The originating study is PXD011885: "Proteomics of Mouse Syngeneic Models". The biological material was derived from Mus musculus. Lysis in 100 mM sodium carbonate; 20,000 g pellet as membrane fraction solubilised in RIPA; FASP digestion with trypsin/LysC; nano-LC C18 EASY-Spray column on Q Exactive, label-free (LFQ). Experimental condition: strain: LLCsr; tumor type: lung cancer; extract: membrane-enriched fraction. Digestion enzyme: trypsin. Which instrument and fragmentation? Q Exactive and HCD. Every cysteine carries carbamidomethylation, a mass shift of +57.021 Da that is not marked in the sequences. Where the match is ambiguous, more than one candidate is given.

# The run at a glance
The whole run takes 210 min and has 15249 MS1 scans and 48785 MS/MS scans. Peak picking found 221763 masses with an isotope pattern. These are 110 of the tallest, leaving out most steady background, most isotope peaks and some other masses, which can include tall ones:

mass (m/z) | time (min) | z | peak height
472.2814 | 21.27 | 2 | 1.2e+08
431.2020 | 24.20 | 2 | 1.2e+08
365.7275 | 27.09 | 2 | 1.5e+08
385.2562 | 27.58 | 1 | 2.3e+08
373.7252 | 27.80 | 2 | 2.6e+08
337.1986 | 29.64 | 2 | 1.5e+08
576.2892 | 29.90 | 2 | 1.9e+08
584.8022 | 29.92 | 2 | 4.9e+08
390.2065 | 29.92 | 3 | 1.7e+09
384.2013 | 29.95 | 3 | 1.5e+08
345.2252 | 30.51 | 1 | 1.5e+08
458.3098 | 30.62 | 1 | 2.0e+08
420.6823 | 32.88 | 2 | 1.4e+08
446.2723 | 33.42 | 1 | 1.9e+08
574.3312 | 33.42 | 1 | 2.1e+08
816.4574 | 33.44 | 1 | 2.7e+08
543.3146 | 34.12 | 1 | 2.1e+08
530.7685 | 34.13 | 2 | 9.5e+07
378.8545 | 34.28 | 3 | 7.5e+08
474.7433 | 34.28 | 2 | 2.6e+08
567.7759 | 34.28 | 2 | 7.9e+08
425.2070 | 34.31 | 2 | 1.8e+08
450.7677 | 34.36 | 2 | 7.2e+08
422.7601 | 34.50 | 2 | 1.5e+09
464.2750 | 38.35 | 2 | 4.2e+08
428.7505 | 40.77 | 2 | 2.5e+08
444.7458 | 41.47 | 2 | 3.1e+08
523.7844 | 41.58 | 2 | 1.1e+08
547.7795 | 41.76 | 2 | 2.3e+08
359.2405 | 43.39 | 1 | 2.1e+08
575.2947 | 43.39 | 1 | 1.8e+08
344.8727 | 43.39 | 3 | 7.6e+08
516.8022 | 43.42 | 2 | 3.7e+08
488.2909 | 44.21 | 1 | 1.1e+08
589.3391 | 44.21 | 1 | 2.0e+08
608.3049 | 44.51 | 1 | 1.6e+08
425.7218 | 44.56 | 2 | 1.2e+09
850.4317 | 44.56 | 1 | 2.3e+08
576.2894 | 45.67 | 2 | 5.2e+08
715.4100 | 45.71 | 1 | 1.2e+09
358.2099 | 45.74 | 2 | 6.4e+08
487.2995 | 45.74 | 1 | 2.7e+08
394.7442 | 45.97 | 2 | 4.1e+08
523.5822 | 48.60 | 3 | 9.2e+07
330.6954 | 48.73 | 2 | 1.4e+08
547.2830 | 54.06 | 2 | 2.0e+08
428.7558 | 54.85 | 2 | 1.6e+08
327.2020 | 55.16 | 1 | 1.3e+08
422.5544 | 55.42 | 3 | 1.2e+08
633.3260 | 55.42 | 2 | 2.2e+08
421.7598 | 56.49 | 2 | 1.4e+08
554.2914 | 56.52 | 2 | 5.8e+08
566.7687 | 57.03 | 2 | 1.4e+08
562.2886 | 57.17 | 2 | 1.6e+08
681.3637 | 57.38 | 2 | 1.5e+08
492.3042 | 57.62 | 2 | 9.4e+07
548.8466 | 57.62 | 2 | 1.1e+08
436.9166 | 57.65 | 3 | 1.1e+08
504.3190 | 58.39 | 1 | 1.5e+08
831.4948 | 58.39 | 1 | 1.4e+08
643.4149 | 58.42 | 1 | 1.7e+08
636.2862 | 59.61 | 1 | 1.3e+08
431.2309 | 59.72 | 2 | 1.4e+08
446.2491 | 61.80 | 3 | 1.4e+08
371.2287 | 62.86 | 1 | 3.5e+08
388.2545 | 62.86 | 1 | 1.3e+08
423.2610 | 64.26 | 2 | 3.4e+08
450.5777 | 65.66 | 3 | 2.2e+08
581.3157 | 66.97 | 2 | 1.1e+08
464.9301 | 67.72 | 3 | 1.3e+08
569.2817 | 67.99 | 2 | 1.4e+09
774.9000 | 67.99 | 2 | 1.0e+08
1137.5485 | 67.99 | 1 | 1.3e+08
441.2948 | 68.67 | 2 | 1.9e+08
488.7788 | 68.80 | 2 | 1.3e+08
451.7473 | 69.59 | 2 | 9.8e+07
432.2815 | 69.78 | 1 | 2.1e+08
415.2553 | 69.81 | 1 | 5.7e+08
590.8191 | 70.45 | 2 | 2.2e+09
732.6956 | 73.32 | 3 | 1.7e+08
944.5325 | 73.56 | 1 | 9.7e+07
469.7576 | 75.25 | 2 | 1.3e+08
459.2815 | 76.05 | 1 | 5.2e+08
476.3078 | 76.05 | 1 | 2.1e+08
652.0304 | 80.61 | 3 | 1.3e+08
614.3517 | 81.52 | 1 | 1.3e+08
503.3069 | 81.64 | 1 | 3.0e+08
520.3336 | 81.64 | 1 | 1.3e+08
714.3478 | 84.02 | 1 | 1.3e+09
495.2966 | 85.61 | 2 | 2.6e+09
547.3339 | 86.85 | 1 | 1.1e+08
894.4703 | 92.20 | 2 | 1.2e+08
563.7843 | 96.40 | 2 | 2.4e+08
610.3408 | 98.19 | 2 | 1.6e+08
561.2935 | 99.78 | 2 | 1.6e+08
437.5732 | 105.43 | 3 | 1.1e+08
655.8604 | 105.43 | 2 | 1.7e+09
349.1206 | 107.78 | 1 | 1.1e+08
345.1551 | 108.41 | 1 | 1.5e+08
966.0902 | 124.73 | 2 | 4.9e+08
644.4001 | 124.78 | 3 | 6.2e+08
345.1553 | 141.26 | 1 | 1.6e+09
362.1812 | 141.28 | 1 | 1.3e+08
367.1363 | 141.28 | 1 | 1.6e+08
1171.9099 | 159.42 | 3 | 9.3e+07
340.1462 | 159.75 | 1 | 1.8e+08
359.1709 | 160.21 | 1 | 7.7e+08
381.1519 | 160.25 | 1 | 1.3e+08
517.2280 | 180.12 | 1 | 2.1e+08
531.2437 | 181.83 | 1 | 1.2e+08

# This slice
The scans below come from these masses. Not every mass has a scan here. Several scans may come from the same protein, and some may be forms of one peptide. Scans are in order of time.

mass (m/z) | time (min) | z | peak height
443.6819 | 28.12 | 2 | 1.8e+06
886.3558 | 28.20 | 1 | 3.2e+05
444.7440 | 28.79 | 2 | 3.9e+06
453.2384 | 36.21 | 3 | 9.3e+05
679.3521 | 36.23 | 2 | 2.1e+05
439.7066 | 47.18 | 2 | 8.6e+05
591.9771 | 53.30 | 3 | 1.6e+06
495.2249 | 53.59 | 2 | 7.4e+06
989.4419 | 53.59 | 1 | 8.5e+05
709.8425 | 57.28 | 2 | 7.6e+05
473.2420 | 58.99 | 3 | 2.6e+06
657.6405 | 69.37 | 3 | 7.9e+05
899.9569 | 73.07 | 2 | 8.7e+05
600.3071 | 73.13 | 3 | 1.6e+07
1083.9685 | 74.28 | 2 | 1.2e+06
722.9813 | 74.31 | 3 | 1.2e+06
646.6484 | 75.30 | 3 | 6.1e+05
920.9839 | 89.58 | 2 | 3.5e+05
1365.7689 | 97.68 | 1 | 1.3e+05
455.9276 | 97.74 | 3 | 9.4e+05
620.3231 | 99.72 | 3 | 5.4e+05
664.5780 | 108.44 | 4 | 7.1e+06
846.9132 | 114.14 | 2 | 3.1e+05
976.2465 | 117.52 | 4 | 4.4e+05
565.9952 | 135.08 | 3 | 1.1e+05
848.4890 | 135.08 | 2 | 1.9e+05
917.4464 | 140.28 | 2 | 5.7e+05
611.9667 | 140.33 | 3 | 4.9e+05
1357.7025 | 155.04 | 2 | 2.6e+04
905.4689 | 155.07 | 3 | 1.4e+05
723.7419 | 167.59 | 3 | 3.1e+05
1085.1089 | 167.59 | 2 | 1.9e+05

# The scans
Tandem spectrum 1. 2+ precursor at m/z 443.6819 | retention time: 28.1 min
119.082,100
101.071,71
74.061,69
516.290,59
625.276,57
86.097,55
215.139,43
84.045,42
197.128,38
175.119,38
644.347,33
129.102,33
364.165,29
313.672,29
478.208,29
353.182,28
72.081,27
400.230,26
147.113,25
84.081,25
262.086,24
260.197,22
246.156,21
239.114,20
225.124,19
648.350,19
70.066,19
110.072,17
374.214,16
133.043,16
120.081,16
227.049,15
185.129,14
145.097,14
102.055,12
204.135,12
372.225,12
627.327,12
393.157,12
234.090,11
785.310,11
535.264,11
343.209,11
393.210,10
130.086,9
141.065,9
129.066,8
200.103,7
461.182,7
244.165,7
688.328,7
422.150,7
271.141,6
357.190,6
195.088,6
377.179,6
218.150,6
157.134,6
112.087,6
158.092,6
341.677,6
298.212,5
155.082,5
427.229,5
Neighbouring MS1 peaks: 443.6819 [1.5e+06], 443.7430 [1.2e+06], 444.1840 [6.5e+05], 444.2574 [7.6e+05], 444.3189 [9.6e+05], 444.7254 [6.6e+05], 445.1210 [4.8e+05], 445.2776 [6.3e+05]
Fragment ions: a1 at 74.061; y5 at 625.276; y1-H2O at 129.102; y3 at 364.165; y4 at 478.208; y1 at 147.113; imm K-NH3 at 84.081; b2 at 262.086; imm C(cam) at 133.043; imm F at 120.081; y2 at 204.135; y6 2+ at 393.157; a2 at 234.090; y6 at 785.310; y1-NH3 at 130.086; y4-NH3 at 461.182; int CFN at 422.150
Putative peptide: TCFNCGK (99%)
From: human endogenous retrovirus K endopeptidase (gag, Q61213)

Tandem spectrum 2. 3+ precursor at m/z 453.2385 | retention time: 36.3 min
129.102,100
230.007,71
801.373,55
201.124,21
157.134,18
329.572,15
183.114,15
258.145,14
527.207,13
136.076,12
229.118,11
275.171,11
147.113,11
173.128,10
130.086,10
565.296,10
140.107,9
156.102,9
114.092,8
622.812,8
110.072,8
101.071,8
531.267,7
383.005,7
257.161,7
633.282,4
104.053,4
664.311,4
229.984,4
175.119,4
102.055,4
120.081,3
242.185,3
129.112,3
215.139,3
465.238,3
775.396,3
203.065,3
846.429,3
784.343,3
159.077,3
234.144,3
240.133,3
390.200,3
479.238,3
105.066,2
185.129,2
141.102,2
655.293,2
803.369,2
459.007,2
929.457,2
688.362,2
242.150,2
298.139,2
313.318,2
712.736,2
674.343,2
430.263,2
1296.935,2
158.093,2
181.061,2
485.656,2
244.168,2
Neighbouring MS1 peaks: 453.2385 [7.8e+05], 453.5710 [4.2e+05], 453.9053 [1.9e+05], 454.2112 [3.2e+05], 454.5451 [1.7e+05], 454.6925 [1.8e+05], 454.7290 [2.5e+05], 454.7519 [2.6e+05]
Fragment ions: y1-H2O at 129.102; y7 at 801.373; a2 at 201.124; y2-NH3 at 258.145; int PANED at 527.207; b2 at 229.118; y2 at 275.171; y1 at 147.113; y1-NH3 at 130.086; y10 2+ at 565.296; y11 2+ at 622.812; imm Q at 101.071; y2-H2O at 257.161; y5 at 633.282; imm E at 102.055; y8 2+ at 465.238; y7-NH3 at 784.343; y3 at 390.200; b3-H2O at 298.139
Putative peptide: LDSLKPANEDQK (99%)
From: 60 kDa heat shock protein, mitochondrial (Hspd1, P63038)

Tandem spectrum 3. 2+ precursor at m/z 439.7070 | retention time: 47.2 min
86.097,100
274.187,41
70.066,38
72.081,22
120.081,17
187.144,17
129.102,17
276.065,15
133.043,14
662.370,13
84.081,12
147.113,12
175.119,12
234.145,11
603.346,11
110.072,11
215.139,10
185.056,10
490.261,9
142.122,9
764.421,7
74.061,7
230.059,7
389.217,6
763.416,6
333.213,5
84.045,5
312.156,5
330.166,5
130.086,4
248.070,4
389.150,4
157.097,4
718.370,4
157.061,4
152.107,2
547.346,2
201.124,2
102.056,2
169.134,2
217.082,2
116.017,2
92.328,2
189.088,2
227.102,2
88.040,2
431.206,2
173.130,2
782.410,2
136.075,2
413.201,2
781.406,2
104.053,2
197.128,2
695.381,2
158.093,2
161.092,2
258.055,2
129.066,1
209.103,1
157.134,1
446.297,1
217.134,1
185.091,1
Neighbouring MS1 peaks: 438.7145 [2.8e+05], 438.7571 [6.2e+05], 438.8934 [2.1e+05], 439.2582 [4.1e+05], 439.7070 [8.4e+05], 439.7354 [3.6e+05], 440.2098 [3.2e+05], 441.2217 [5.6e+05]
Fragment ions: imm L/I at 86.097; y2 at 274.187; imm V at 72.081; int LT-CO at 187.144; b2 at 276.065; a1 at 133.043; y1 at 175.119; y5 at 603.346; int LT at 215.139; y4 at 490.261; imm T at 74.061; y3 at 389.217; int DLT-H2O at 312.156; int DLT at 330.166; a2 at 248.070; b3 at 389.150; y6 at 718.370; int TD at 217.082; int TD-CO at 189.088; imm D at 88.040; int LT-H2O at 197.128; y1-NH3 at 158.093; b2-H2O at 258.055
Putative peptide: CDLTDVR (99%)
From: Ras-related protein Rab-22A (Rab22a, P35285)

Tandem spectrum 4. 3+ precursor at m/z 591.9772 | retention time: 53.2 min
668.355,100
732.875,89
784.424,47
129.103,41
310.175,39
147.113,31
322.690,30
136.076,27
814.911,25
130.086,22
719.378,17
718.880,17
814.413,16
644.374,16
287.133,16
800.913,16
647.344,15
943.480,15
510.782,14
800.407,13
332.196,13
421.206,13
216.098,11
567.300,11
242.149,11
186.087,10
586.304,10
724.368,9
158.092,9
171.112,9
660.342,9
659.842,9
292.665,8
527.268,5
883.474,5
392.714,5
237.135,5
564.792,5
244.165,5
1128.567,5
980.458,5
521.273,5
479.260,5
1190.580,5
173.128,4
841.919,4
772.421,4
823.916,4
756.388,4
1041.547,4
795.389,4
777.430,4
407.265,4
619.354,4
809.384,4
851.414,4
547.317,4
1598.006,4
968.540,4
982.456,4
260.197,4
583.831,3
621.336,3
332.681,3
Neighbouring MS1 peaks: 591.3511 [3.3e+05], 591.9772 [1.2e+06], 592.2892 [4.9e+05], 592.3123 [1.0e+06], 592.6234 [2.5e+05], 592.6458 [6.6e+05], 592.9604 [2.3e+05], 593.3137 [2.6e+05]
Fragment ions: b12 2+ at 668.355; b13 2+ at 732.875; y1-H2O at 129.103; y2 at 310.175; y1 at 147.113; imm Y at 136.076; b14 2+ iso1 at 814.911; y1-NH3 at 130.086; b14 2+ at 814.413; y14-H2O 2+ iso1 at 800.913; b9 2+ at 510.782; y14-H2O 2+ at 800.407; y3-H2O at 421.206; b5-NH3 at 567.300; prec-NH3 3+ at 586.304; b13-NH3 2+ at 724.368; b12-NH3 2+ iso1 at 660.342; b12-NH3 2+ at 659.842; b5 2+ at 292.665; y8 at 980.458; y10 at 1190.580; b7-NH3 at 777.430; b6-NH3 2+ at 332.681
Putative peptide: RSPSRPLPEVTDEYK (90%)
From: Lupus La protein homolog (Ssb, P32067)

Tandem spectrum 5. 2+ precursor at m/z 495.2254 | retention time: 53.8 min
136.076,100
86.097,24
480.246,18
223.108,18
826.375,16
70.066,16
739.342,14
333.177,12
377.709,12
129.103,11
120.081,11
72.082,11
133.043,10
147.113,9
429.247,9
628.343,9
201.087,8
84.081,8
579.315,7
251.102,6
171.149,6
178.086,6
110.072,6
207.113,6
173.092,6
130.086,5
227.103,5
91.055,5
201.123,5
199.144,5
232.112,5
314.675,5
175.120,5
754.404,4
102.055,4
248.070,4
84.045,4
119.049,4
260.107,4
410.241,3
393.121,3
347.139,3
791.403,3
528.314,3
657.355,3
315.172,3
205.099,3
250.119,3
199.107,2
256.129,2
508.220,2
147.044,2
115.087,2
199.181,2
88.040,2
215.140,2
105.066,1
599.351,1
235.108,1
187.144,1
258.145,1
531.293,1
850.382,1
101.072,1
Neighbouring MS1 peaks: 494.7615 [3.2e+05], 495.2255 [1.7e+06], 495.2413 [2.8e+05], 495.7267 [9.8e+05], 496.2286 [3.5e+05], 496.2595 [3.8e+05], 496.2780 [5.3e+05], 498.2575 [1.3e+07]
Fragment ions: imm Y at 136.076; y4 at 480.246; a2 at 223.108; y7 at 826.375; y6 at 739.342; y3 at 333.177; y1-H2O at 129.103; imm F at 120.081; imm V at 72.082; imm C(cam) at 133.043; y1 at 147.113; imm K-NH3 at 84.081; y5 at 579.315; b2 at 251.102; y1-NH3 at 130.086; y4-NH3 2+ at 232.112; imm E at 102.055; int SC at 248.070; imm E-H2O at 84.045; int CV at 260.107; b3-H2O at 393.121; int SCV at 347.139; int FG at 205.099; y2-H2O at 258.145
Putative peptide: YSCVFGEK (99%)
From: Embigin (Emb, P21995)

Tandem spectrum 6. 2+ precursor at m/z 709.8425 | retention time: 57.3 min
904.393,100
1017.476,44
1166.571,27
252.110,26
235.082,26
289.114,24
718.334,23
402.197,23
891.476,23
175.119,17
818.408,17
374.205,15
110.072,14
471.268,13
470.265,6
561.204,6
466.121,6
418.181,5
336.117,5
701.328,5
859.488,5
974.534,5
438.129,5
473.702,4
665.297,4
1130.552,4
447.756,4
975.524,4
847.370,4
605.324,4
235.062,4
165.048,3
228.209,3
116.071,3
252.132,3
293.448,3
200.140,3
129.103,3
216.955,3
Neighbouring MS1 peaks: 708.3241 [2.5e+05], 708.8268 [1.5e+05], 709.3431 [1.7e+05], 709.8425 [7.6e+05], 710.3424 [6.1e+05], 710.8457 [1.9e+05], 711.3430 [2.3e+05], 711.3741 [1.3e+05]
Fragment ions: y8 at 904.393; y9 at 1017.476; b3 at 289.114; y6 at 718.334; b4 at 402.197; y1 at 175.119; a4 at 374.205; y4 at 471.268; prec-NH3 2+ at 701.328; y10 at 1130.552; y7 at 847.370
Putative peptide: SSNLLGECSPAQR (99%)
From: Nuclear pore membrane glycoprotein 210 (Nup210, Q9QY81)

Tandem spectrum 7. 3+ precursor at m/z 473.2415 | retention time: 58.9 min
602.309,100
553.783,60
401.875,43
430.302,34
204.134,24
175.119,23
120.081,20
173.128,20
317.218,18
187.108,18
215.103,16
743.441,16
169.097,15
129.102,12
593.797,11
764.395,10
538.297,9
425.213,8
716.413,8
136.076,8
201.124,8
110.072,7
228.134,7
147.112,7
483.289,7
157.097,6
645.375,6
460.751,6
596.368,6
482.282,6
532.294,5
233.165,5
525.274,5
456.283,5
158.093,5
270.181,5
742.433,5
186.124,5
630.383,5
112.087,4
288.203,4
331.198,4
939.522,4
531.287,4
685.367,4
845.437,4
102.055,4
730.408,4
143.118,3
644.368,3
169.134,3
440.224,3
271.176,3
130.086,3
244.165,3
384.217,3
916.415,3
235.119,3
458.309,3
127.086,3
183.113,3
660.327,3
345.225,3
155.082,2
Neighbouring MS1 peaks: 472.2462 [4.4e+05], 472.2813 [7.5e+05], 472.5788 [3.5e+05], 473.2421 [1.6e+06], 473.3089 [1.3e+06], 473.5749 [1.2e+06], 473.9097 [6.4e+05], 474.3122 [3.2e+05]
Fragment ions: y10 2+ at 602.309; y9 2+ at 553.783; y10 3+ at 401.875; y1 at 175.119; a2 at 187.108; b2 at 215.103; y10-NH3 2+ at 593.797; y6 at 764.395; y4 at 538.297; imm Y at 136.076; y7 2+ at 460.751; y8 2+ at 525.274; y1-NH3 at 158.093; imm R-NH3 at 112.087; y2 at 288.203; imm E at 102.055; int PGER at 440.224; y2-NH3 at 271.176; int PG-CO at 127.086; int PG at 155.082
Putative peptide: VDPGERPESYLR (99%)
From: Zinc transporter ZIP6 (Slc39a6, Q8C145)

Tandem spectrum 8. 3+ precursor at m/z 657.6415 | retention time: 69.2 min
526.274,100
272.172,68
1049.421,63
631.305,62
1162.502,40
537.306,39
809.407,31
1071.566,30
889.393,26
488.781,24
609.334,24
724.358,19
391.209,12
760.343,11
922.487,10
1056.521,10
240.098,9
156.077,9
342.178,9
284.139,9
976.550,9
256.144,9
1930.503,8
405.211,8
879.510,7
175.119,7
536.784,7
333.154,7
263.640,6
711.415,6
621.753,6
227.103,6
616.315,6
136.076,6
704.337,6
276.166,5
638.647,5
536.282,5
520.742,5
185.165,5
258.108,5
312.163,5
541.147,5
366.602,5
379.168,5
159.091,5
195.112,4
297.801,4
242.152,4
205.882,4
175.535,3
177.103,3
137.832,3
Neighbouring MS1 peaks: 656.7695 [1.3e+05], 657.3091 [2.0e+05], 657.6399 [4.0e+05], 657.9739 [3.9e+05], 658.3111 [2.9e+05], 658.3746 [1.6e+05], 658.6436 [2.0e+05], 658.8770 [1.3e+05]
Fragment ions: b5 at 526.274; y8 at 1049.421; y5 at 631.305; y9 at 1162.502; b7 at 809.407; y7 at 889.393; y6 at 760.343; b8 at 922.487; int PW at 284.139; int PW-CO at 256.144; y3 at 405.211; y1 at 175.119; b5 2+ at 263.640; int EP at 227.103; y2 at 276.166; b6 2+ at 312.163; imm W at 159.091
Putative peptide: RGTPNPWLCEEPEETR (99%)
From: Syntaxin-8 (Stx8, O88983)

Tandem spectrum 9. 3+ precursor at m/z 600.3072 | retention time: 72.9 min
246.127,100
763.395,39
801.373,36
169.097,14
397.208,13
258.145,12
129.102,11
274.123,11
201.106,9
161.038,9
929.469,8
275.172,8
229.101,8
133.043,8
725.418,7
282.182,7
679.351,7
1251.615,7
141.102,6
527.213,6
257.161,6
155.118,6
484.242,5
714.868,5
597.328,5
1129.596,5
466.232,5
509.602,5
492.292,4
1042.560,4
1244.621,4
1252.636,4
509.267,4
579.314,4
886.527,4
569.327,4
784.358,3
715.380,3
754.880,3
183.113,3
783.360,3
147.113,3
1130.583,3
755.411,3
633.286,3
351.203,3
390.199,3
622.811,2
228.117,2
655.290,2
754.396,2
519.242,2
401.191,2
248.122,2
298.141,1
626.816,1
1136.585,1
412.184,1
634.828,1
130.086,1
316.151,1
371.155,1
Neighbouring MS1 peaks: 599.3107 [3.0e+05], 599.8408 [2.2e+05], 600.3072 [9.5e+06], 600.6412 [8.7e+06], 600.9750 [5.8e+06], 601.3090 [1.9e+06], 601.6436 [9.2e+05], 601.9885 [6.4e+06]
Relative to scan 2, the neutral mass is about 441.21 Da heavier. Shared peaks include scan 2's y1, y2, y3, y5, y7 and y11 2+.
Fragment ions: a2 at 246.127; y14 2+ at 763.395; y7 at 801.373; int PA at 169.097; int PALD at 397.208; y2-NH3 at 258.145; y1-H2O at 129.102; b2 at 274.123; y8 at 929.469; y2 at 275.172; a1 at 133.043; int IPA at 282.182; y12 2+ at 679.351; int PA-CO at 141.102; int PANED at 527.213; y2-H2O at 257.161; int PALDS at 484.242; y13 2+ at 714.868; int PALDSL at 597.328; y10 at 1129.596; y14 3+ iso1 at 509.602; y9 at 1042.560; y11 at 1244.621; y14 3+ at 509.267; y7-NH3 at 784.358; y14-NH3 2+ at 754.880; y7-H2O at 783.360; y1 at 147.113; y5 at 633.286; y3 at 390.199; y11 2+ at 622.811; y14-H2O 2+ at 754.396; y4 at 519.242; y7 2+ at 401.191; int LDS-H2O at 298.141; int PANE at 412.184; y1-NH3 at 130.086; int LDS at 316.151
Putative peptide: CIPALDSLKPANEDQK (99%)
From: 60 kDa heat shock protein, mitochondrial (Hspd1, P63038)

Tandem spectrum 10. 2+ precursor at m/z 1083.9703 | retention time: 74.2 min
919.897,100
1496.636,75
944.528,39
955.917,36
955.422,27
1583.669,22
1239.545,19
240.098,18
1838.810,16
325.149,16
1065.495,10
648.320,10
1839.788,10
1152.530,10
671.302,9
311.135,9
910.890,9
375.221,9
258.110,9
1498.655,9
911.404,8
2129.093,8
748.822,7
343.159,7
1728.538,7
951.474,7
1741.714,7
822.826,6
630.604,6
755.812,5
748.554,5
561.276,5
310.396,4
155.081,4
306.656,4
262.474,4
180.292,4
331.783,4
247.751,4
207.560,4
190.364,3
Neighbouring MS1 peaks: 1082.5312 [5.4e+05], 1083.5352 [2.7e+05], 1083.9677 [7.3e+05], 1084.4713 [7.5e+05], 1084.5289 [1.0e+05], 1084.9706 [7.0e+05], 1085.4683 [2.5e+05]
Fragment ions: y18 2+ at 919.897; y14 at 1496.636; y19 2+ iso1 at 955.917; y19 2+ at 955.422; y15 at 1583.669; y12 at 1239.545; b2-H2O at 240.098; y18 at 1838.810; y10 at 1065.495; y6 at 648.320; y11 at 1152.530; b7 at 671.302; b3-H2O at 311.135; y18-H2O 2+ at 910.890; y3 at 375.221; b2 at 258.110; y14 2+ at 748.822; y17 at 1741.714; int PG at 155.081
Putative peptide: EQAPGTSPCSSGSSWSADLDK (99%)
From: Tumor necrosis factor receptor superfamily member 12A (Tnfrsf12a, Q9CR75)

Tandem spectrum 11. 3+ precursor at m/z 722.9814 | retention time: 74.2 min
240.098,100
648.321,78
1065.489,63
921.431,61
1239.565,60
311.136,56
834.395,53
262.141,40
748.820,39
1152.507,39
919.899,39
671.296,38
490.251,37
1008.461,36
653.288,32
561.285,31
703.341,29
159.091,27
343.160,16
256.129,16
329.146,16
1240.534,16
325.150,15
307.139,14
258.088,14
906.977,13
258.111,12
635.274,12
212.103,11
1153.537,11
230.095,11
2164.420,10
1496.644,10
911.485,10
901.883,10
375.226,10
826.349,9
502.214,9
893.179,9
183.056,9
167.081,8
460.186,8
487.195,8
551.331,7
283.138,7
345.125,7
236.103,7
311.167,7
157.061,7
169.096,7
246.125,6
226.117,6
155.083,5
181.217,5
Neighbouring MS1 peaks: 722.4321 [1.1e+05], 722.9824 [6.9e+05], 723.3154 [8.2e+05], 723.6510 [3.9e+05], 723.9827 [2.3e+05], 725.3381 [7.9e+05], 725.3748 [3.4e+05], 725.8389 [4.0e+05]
The same neutral mass as scan 10, in a different charge state and at about the same time. Shared peaks include that scan's y3, y6, y10, y11, y12, y14, y14 2+ and y18 2+.
Fragment ions: b2-H2O at 240.098; y6 at 648.321; y10 at 1065.489; y8 at 921.431; y12 at 1239.565; b3-H2O at 311.136; y7 at 834.395; y2 at 262.141; y14 2+ at 748.820; y11 at 1152.507; y18 2+ at 919.899; b7 at 671.296; y4 at 490.251; y9 at 1008.461; b7-H2O at 653.288; y5 at 561.285; imm W at 159.091; int PGTS at 343.160; int PGT at 256.129; b3 at 329.146; b2 at 258.111; y14 at 1496.644; y3 at 375.226; int WSAD at 460.186; int SPC at 345.125; int AP at 169.096; int APG at 226.117; int PG at 155.083
Putative peptide: EQAPGTSPCSSGSSWSADLDK (99%)
From: Tumor necrosis factor receptor superfamily member 12A (Tnfrsf12a, Q9CR75)

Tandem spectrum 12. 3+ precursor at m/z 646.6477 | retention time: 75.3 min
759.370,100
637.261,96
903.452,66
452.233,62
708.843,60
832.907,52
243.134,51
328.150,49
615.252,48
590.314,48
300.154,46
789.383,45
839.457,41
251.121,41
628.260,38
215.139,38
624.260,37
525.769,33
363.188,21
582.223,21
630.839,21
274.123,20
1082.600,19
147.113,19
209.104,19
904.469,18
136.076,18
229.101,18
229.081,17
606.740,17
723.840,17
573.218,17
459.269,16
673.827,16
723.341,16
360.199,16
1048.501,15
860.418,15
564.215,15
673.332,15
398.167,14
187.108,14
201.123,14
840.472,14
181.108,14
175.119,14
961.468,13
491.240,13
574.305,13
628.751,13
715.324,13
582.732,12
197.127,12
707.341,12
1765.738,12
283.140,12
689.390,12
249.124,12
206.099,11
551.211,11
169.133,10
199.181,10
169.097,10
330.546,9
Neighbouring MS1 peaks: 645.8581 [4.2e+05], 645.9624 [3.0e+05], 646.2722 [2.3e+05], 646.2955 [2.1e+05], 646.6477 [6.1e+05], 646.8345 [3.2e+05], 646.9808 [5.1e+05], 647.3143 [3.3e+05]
Fragment ions: y14 2+ at 759.370; y13 2+ at 708.843; y15 2+ at 832.907; y5 at 590.314; y3 at 363.188; b3 at 274.123; y1 at 147.113; y12 2+ at 673.332; y4 at 491.240; y6 at 689.390
Putative peptide: AAMFTAGSNFNHVVQSEK (99%)
From: Protein-S-isoprenylcysteine O-methyltransferase (Icmt, Q9EQK7)

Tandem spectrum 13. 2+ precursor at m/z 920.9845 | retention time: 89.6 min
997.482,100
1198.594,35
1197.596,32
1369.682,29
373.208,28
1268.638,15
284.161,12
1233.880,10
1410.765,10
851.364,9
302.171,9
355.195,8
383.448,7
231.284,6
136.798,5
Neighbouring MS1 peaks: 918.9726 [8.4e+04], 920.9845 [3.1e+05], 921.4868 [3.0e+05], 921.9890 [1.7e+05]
Fragment ions: y9 at 997.482; y11 iso1 at 1198.594; y11 at 1197.596; y13 at 1369.682; b4 at 373.208; y12 at 1268.638; b3-H2O at 284.161; b3 at 302.171; b4-H2O at 355.195
Putative peptide: TSLAVTASIPSSYTSVEK (90%)
From: Nuclear pore membrane glycoprotein 210 (Nup210, Q9QY81)

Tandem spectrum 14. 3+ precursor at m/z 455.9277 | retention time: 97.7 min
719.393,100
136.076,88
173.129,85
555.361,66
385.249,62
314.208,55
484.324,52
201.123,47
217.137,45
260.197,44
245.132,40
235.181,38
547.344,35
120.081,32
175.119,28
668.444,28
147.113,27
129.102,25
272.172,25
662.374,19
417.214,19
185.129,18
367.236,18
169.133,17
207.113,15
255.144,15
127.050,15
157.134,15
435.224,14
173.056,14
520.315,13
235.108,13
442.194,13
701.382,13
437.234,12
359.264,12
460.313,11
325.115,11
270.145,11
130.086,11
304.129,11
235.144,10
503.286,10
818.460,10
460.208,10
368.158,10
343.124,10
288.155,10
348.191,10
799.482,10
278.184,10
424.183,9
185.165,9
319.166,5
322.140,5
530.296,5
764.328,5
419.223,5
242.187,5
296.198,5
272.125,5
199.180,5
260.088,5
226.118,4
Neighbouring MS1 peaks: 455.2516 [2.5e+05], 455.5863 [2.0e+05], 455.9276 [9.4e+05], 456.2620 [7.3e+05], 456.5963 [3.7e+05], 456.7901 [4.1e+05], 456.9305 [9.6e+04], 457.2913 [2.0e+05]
Fragment ions: y7 at 719.393; imm Y at 136.076; a2 at 173.129; b4 at 385.249; b3 at 314.208; b2 at 201.123; y2 at 260.197; y5 at 547.344; y1 at 147.113; y1-H2O at 129.102; y6 at 662.374; int IA at 185.129; b4-H2O at 367.236; int AY-CO at 207.113; int IA-CO at 157.134; int GD at 173.056; int AY at 235.108; y7-H2O at 701.382; y3 at 359.264; y4 at 460.313; int STV-H2O at 270.145; y1-NH3 at 130.086; y8 at 818.460; int STV at 288.155; int IAY at 348.191; b5-H2O at 530.296; y2-H2O at 242.187; b3-H2O at 296.198; int VGD at 272.125; int GDS at 260.088
Putative peptide: SLIAYVGDSTVLK (99%)
From: Embigin (Emb, P21995)

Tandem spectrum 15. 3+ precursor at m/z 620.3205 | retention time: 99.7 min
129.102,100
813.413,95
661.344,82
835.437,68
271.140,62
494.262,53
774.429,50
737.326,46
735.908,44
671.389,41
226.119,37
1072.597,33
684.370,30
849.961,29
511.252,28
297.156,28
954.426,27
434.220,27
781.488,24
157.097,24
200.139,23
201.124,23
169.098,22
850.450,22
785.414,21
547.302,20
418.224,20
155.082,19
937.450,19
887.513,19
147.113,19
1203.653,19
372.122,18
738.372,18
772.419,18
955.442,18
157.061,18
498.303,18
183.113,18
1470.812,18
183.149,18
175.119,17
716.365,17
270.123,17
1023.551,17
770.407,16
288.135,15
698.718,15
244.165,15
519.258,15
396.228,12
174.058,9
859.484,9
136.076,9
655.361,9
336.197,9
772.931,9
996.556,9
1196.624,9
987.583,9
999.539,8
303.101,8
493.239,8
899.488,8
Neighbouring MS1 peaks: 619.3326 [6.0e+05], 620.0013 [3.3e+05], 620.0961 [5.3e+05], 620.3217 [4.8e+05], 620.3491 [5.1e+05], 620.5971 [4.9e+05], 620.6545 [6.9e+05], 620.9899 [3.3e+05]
Fragment ions: y5 at 661.344; y6 at 774.429; y9 at 1072.597; b8-H2O at 954.426; y3 at 434.220; y4 at 547.302; y7 at 887.513; y13 2+ at 772.419; y1 at 175.119; a2 at 288.135
Putative peptide: EWLDDKGQILNIQMR (99%)
From: Lupus La protein homolog (Ssb, P32067)

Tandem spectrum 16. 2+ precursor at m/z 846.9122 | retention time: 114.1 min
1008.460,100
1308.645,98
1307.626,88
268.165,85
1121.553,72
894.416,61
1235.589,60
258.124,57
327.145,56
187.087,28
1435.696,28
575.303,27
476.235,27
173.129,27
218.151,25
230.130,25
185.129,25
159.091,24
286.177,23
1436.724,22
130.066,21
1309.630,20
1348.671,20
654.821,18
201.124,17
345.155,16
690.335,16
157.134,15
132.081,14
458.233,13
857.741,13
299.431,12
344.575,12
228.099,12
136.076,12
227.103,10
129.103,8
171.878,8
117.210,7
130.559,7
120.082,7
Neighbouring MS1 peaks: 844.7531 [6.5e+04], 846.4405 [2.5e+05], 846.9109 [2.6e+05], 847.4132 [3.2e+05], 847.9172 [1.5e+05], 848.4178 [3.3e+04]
Fragment ions: y9 at 1008.460; y10 at 1121.553; y8 at 894.416; y11 at 1235.589; b2 at 258.124; b3-H2O at 327.145; y13 at 1435.696; y5 at 575.303; y4 at 476.235; y2 at 218.151; a2 at 230.130; imm W at 159.091; y12 at 1348.671; y2-NH3 at 201.124; b3 at 345.155; y6 at 690.335; b4 at 458.233; y1-H2O at 129.103; imm F at 120.082
Putative peptide: AWSLNLNGFDVEEAK (90%)
From: Cell division cycle protein 20 homolog (Cdc20, Q9JJ66)

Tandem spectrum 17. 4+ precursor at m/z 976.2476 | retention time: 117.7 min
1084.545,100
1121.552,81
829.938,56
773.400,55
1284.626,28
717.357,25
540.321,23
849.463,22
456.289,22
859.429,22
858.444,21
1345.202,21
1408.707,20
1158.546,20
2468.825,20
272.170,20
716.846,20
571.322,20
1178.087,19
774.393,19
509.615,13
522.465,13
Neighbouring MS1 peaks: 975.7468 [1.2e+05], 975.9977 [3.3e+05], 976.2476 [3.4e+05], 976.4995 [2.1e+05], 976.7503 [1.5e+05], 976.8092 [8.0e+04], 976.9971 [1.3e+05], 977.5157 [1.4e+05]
Fragment ions: y9 at 1084.545; y22 2+ at 1121.552; b16 2+ at 829.938; b15 2+ at 773.400; y11 at 1284.626; b5 at 540.321; b8 at 849.463; y4 at 456.289; y7 at 858.444; b29 2+ at 1408.707; y2 at 272.170; b14 2+ at 716.846; y5 at 571.322; y23 2+ at 1178.087
Putative peptide: AQALRPPDGPGWDALLPSPAHGSPGAVAEPETWDLAPR picked at isotope +2 (90%)
From: Transmembrane protein 200B (Tmem200b, D3Z0P8)

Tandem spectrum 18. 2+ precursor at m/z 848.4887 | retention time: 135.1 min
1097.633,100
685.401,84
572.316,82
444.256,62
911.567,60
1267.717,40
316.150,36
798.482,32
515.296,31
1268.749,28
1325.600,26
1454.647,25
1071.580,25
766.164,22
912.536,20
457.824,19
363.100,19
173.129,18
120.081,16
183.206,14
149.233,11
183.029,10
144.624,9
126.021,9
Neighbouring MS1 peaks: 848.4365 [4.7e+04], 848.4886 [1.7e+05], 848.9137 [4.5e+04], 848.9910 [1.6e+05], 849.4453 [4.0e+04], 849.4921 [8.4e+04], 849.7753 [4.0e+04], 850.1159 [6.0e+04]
Fragment ions: y11 at 1097.633; y7 at 685.401; y6 at 572.316; y4 at 444.256; y9 at 911.567; b3 at 316.150; y8 at 798.482; y5 at 515.296; a2 at 173.129
Putative peptide: SLDLGLGELLLGAPATR (99%)
From: Transmembrane protein 200B (Tmem200b, D3Z0P8)

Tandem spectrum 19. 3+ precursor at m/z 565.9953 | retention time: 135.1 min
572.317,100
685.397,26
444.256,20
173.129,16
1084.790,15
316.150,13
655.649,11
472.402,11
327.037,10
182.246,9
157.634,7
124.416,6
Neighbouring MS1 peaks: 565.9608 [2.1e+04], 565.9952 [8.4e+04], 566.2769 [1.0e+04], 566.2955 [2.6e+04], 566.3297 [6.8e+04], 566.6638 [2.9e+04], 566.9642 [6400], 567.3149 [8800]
The same neutral mass as scan 18, in a different charge state and at about the same time. Shared peaks include scan 18's b3, y4, y6 and y7.
Fragment ions: y6 at 572.317; y7 at 685.397; y4 at 444.256; a2 at 173.129; b3 at 316.150
Putative peptide: SLDLGLGELLLGAPATR (90%)
From: Transmembrane protein 200B (Tmem200b, D3Z0P8)

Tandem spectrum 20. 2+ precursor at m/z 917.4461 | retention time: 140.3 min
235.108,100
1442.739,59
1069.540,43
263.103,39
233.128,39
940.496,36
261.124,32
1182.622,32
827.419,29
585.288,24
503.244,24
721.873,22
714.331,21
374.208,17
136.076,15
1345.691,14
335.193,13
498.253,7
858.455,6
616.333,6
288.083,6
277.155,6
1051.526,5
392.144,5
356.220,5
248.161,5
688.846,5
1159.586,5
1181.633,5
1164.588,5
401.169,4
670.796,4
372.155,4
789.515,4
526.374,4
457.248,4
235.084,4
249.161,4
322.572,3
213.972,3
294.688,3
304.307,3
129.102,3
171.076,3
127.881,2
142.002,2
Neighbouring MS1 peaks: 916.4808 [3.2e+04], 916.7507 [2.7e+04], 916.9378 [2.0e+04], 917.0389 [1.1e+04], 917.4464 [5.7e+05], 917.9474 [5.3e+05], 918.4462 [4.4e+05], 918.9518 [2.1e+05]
Fragment ions: a2 at 235.108; y12 at 1442.739; y9 at 1069.540; b2 at 263.103; int PY-CO at 233.128; y8 at 940.496; int PY at 261.124; y10 at 1182.622; y7 at 827.419; y5 at 585.288; y12 2+ at 721.873; y6 at 714.331; int PYL at 374.208; imm Y at 136.076; y11 at 1345.691; y3 at 335.193; y4 at 498.253; int PYLEI at 616.333; int YL at 277.155; y9-H2O at 1051.526; b3 at 392.144; int LEI at 356.220; y2 at 248.161; int YL-CO at 249.161; y1-H2O at 129.102
Putative peptide: DFEPYLEILESYSTK (99%)
From: Sphingosine-1-phosphate lyase 1 (Sgpl1, Q8R0X7)

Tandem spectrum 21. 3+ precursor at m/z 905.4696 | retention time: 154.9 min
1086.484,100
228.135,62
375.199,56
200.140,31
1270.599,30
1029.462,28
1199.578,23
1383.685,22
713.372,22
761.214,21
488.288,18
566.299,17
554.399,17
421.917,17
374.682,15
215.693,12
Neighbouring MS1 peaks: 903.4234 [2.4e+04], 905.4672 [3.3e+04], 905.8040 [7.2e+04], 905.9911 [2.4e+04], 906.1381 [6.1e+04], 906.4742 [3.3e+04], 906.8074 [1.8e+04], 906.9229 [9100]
Fragment ions: y9 at 1086.484; b2 at 228.135; b3 at 375.199; a2 at 200.140; y11 at 1270.599; y8 at 1029.462; y10 at 1199.578; y12 at 1383.685; y5 at 713.372; b4 at 488.288; y4 at 566.299
Putative peptide: NIFIFGDPQLSVIALGSNDFDIYR (90%)
From: Sphingosine-1-phosphate lyase 1 (Sgpl1, Q8R0X7)

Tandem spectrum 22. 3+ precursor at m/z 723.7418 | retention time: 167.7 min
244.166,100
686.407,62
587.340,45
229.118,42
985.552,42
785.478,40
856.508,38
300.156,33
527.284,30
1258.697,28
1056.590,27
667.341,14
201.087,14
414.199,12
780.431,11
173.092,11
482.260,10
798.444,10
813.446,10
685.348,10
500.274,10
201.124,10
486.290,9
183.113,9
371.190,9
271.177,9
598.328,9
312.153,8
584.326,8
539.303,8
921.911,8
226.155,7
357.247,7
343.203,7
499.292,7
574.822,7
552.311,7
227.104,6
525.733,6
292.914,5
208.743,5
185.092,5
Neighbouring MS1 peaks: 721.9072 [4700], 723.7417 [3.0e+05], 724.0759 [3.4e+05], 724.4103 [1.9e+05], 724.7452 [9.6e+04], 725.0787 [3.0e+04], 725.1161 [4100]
Fragment ions: y2 at 244.166; y6 at 686.407; y5 at 587.340; b2 at 229.118; y9 at 985.552; y7 at 785.478; y8 at 856.508; b3 at 300.156; b6 at 527.284; y12 at 1258.697; y10 at 1056.590; b8-H2O at 667.341; int AE at 201.087; b9-H2O at 780.431; int TA at 173.092; b9 at 798.444; y16-NH3 2+ at 813.446; b8 at 685.348; a2 at 201.124; y4 at 486.290; b4 at 371.190; b7 at 598.328; y2-H2O at 226.155; y3 at 357.247
Putative peptide: LDAAGVASLLTTAEAVVTEIPK (99%)
From: 60 kDa heat shock protein, mitochondrial (Hspd1, P63038)

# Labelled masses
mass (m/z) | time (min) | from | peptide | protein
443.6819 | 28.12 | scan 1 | TCFNCGK | gag
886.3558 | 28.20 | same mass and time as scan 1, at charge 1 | TCFNCGK | gag
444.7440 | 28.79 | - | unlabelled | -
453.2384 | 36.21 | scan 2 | LDSLKPANEDQK | Hspd1
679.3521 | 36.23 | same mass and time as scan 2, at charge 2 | LDSLKPANEDQK | Hspd1
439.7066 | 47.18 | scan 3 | CDLTDVR | Rab22a
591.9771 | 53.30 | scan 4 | RSPSRPLPEVTDEYK | Ssb
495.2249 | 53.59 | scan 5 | YSCVFGEK | Emb
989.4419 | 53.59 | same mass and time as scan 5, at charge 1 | YSCVFGEK | Emb
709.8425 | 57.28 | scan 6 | SSNLLGECSPAQR | Nup210
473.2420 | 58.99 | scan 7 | VDPGERPESYLR | Slc39a6
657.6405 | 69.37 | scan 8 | RGTPNPWLCEEPEETR | Stx8
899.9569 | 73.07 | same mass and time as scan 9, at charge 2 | CIPALDSLKPANEDQK | Hspd1
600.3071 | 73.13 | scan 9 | CIPALDSLKPANEDQK | Hspd1
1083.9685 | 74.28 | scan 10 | EQAPGTSPCSSGSSWSADLDK | Tnfrsf12a
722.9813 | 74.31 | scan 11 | EQAPGTSPCSSGSSWSADLDK | Tnfrsf12a
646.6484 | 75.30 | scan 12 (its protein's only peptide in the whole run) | AAMFTAGSNFNHVVQSEK | Icmt (rests on one peptide)
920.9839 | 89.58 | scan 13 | TSLAVTASIPSSYTSVEK | Nup210
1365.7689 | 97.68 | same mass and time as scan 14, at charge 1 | SLIAYVGDSTVLK | Emb
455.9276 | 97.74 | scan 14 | SLIAYVGDSTVLK | Emb
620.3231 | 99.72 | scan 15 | EWLDDKGQILNIQMR | Ssb
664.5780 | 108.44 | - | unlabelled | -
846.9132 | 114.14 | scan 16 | AWSLNLNGFDVEEAK | Cdc20
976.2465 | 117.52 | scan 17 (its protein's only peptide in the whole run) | AQALRPPDGPGWDALLPSPAHGSPGAVAEPETWDLAPR picked at isotope +2 | Tmem200b (rests on one peptide)
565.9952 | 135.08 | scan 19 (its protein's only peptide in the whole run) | SLDLGLGELLLGAPATR | Tmem200b (rests on one peptide)
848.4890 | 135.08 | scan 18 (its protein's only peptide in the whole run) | SLDLGLGELLLGAPATR | Tmem200b (rests on one peptide)
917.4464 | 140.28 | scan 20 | DFEPYLEILESYSTK | Sgpl1
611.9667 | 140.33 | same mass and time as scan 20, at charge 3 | DFEPYLEILESYSTK | Sgpl1
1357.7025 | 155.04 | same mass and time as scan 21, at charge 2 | NIFIFGDPQLSVIALGSNDFDIYR | Sgpl1
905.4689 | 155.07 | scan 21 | NIFIFGDPQLSVIALGSNDFDIYR | Sgpl1
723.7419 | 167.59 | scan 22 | LDAAGVASLLTTAEAVVTEIPK | Hspd1
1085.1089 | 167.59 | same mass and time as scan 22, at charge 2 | LDAAGVASLLTTAEAVVTEIPK | Hspd1

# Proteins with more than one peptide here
- Scans 2, 9 and 22: 3 peptides of 60 kDa heat shock protein, mitochondrial (Hspd1, P63038). These scans cover residues 447-462 and 530-551 of its 573 residues.
- Scans 4 and 15: 2 peptides of Lupus La protein homolog (Ssb, P32067). These scans cover residues 91-105 and 129-143 of its 415 residues.
- Scans 5 and 14: 2 peptides of Embigin (Emb, P21995). These scans cover residues 143-150 and 169-181 of its 330 residues.
- Scans 6 and 13: 2 peptides of Nuclear pore membrane glycoprotein 210 (Nup210, Q9QY81). These scans cover residues 1585-1597 and 1663-1680 of its 1886 residues.
- Scans 17, 18 and 19: 2 peptides of Transmembrane protein 200B (Tmem200b, D3Z0P8). These scans cover residues 136-173 and 239-255 of its 284 residues.
- Scans 20 and 21: 2 peptides of Sphingosine-1-phosphate lyase 1 (Sgpl1, Q8R0X7). These scans cover residues 11-25 and 439-462 of its 568 residues.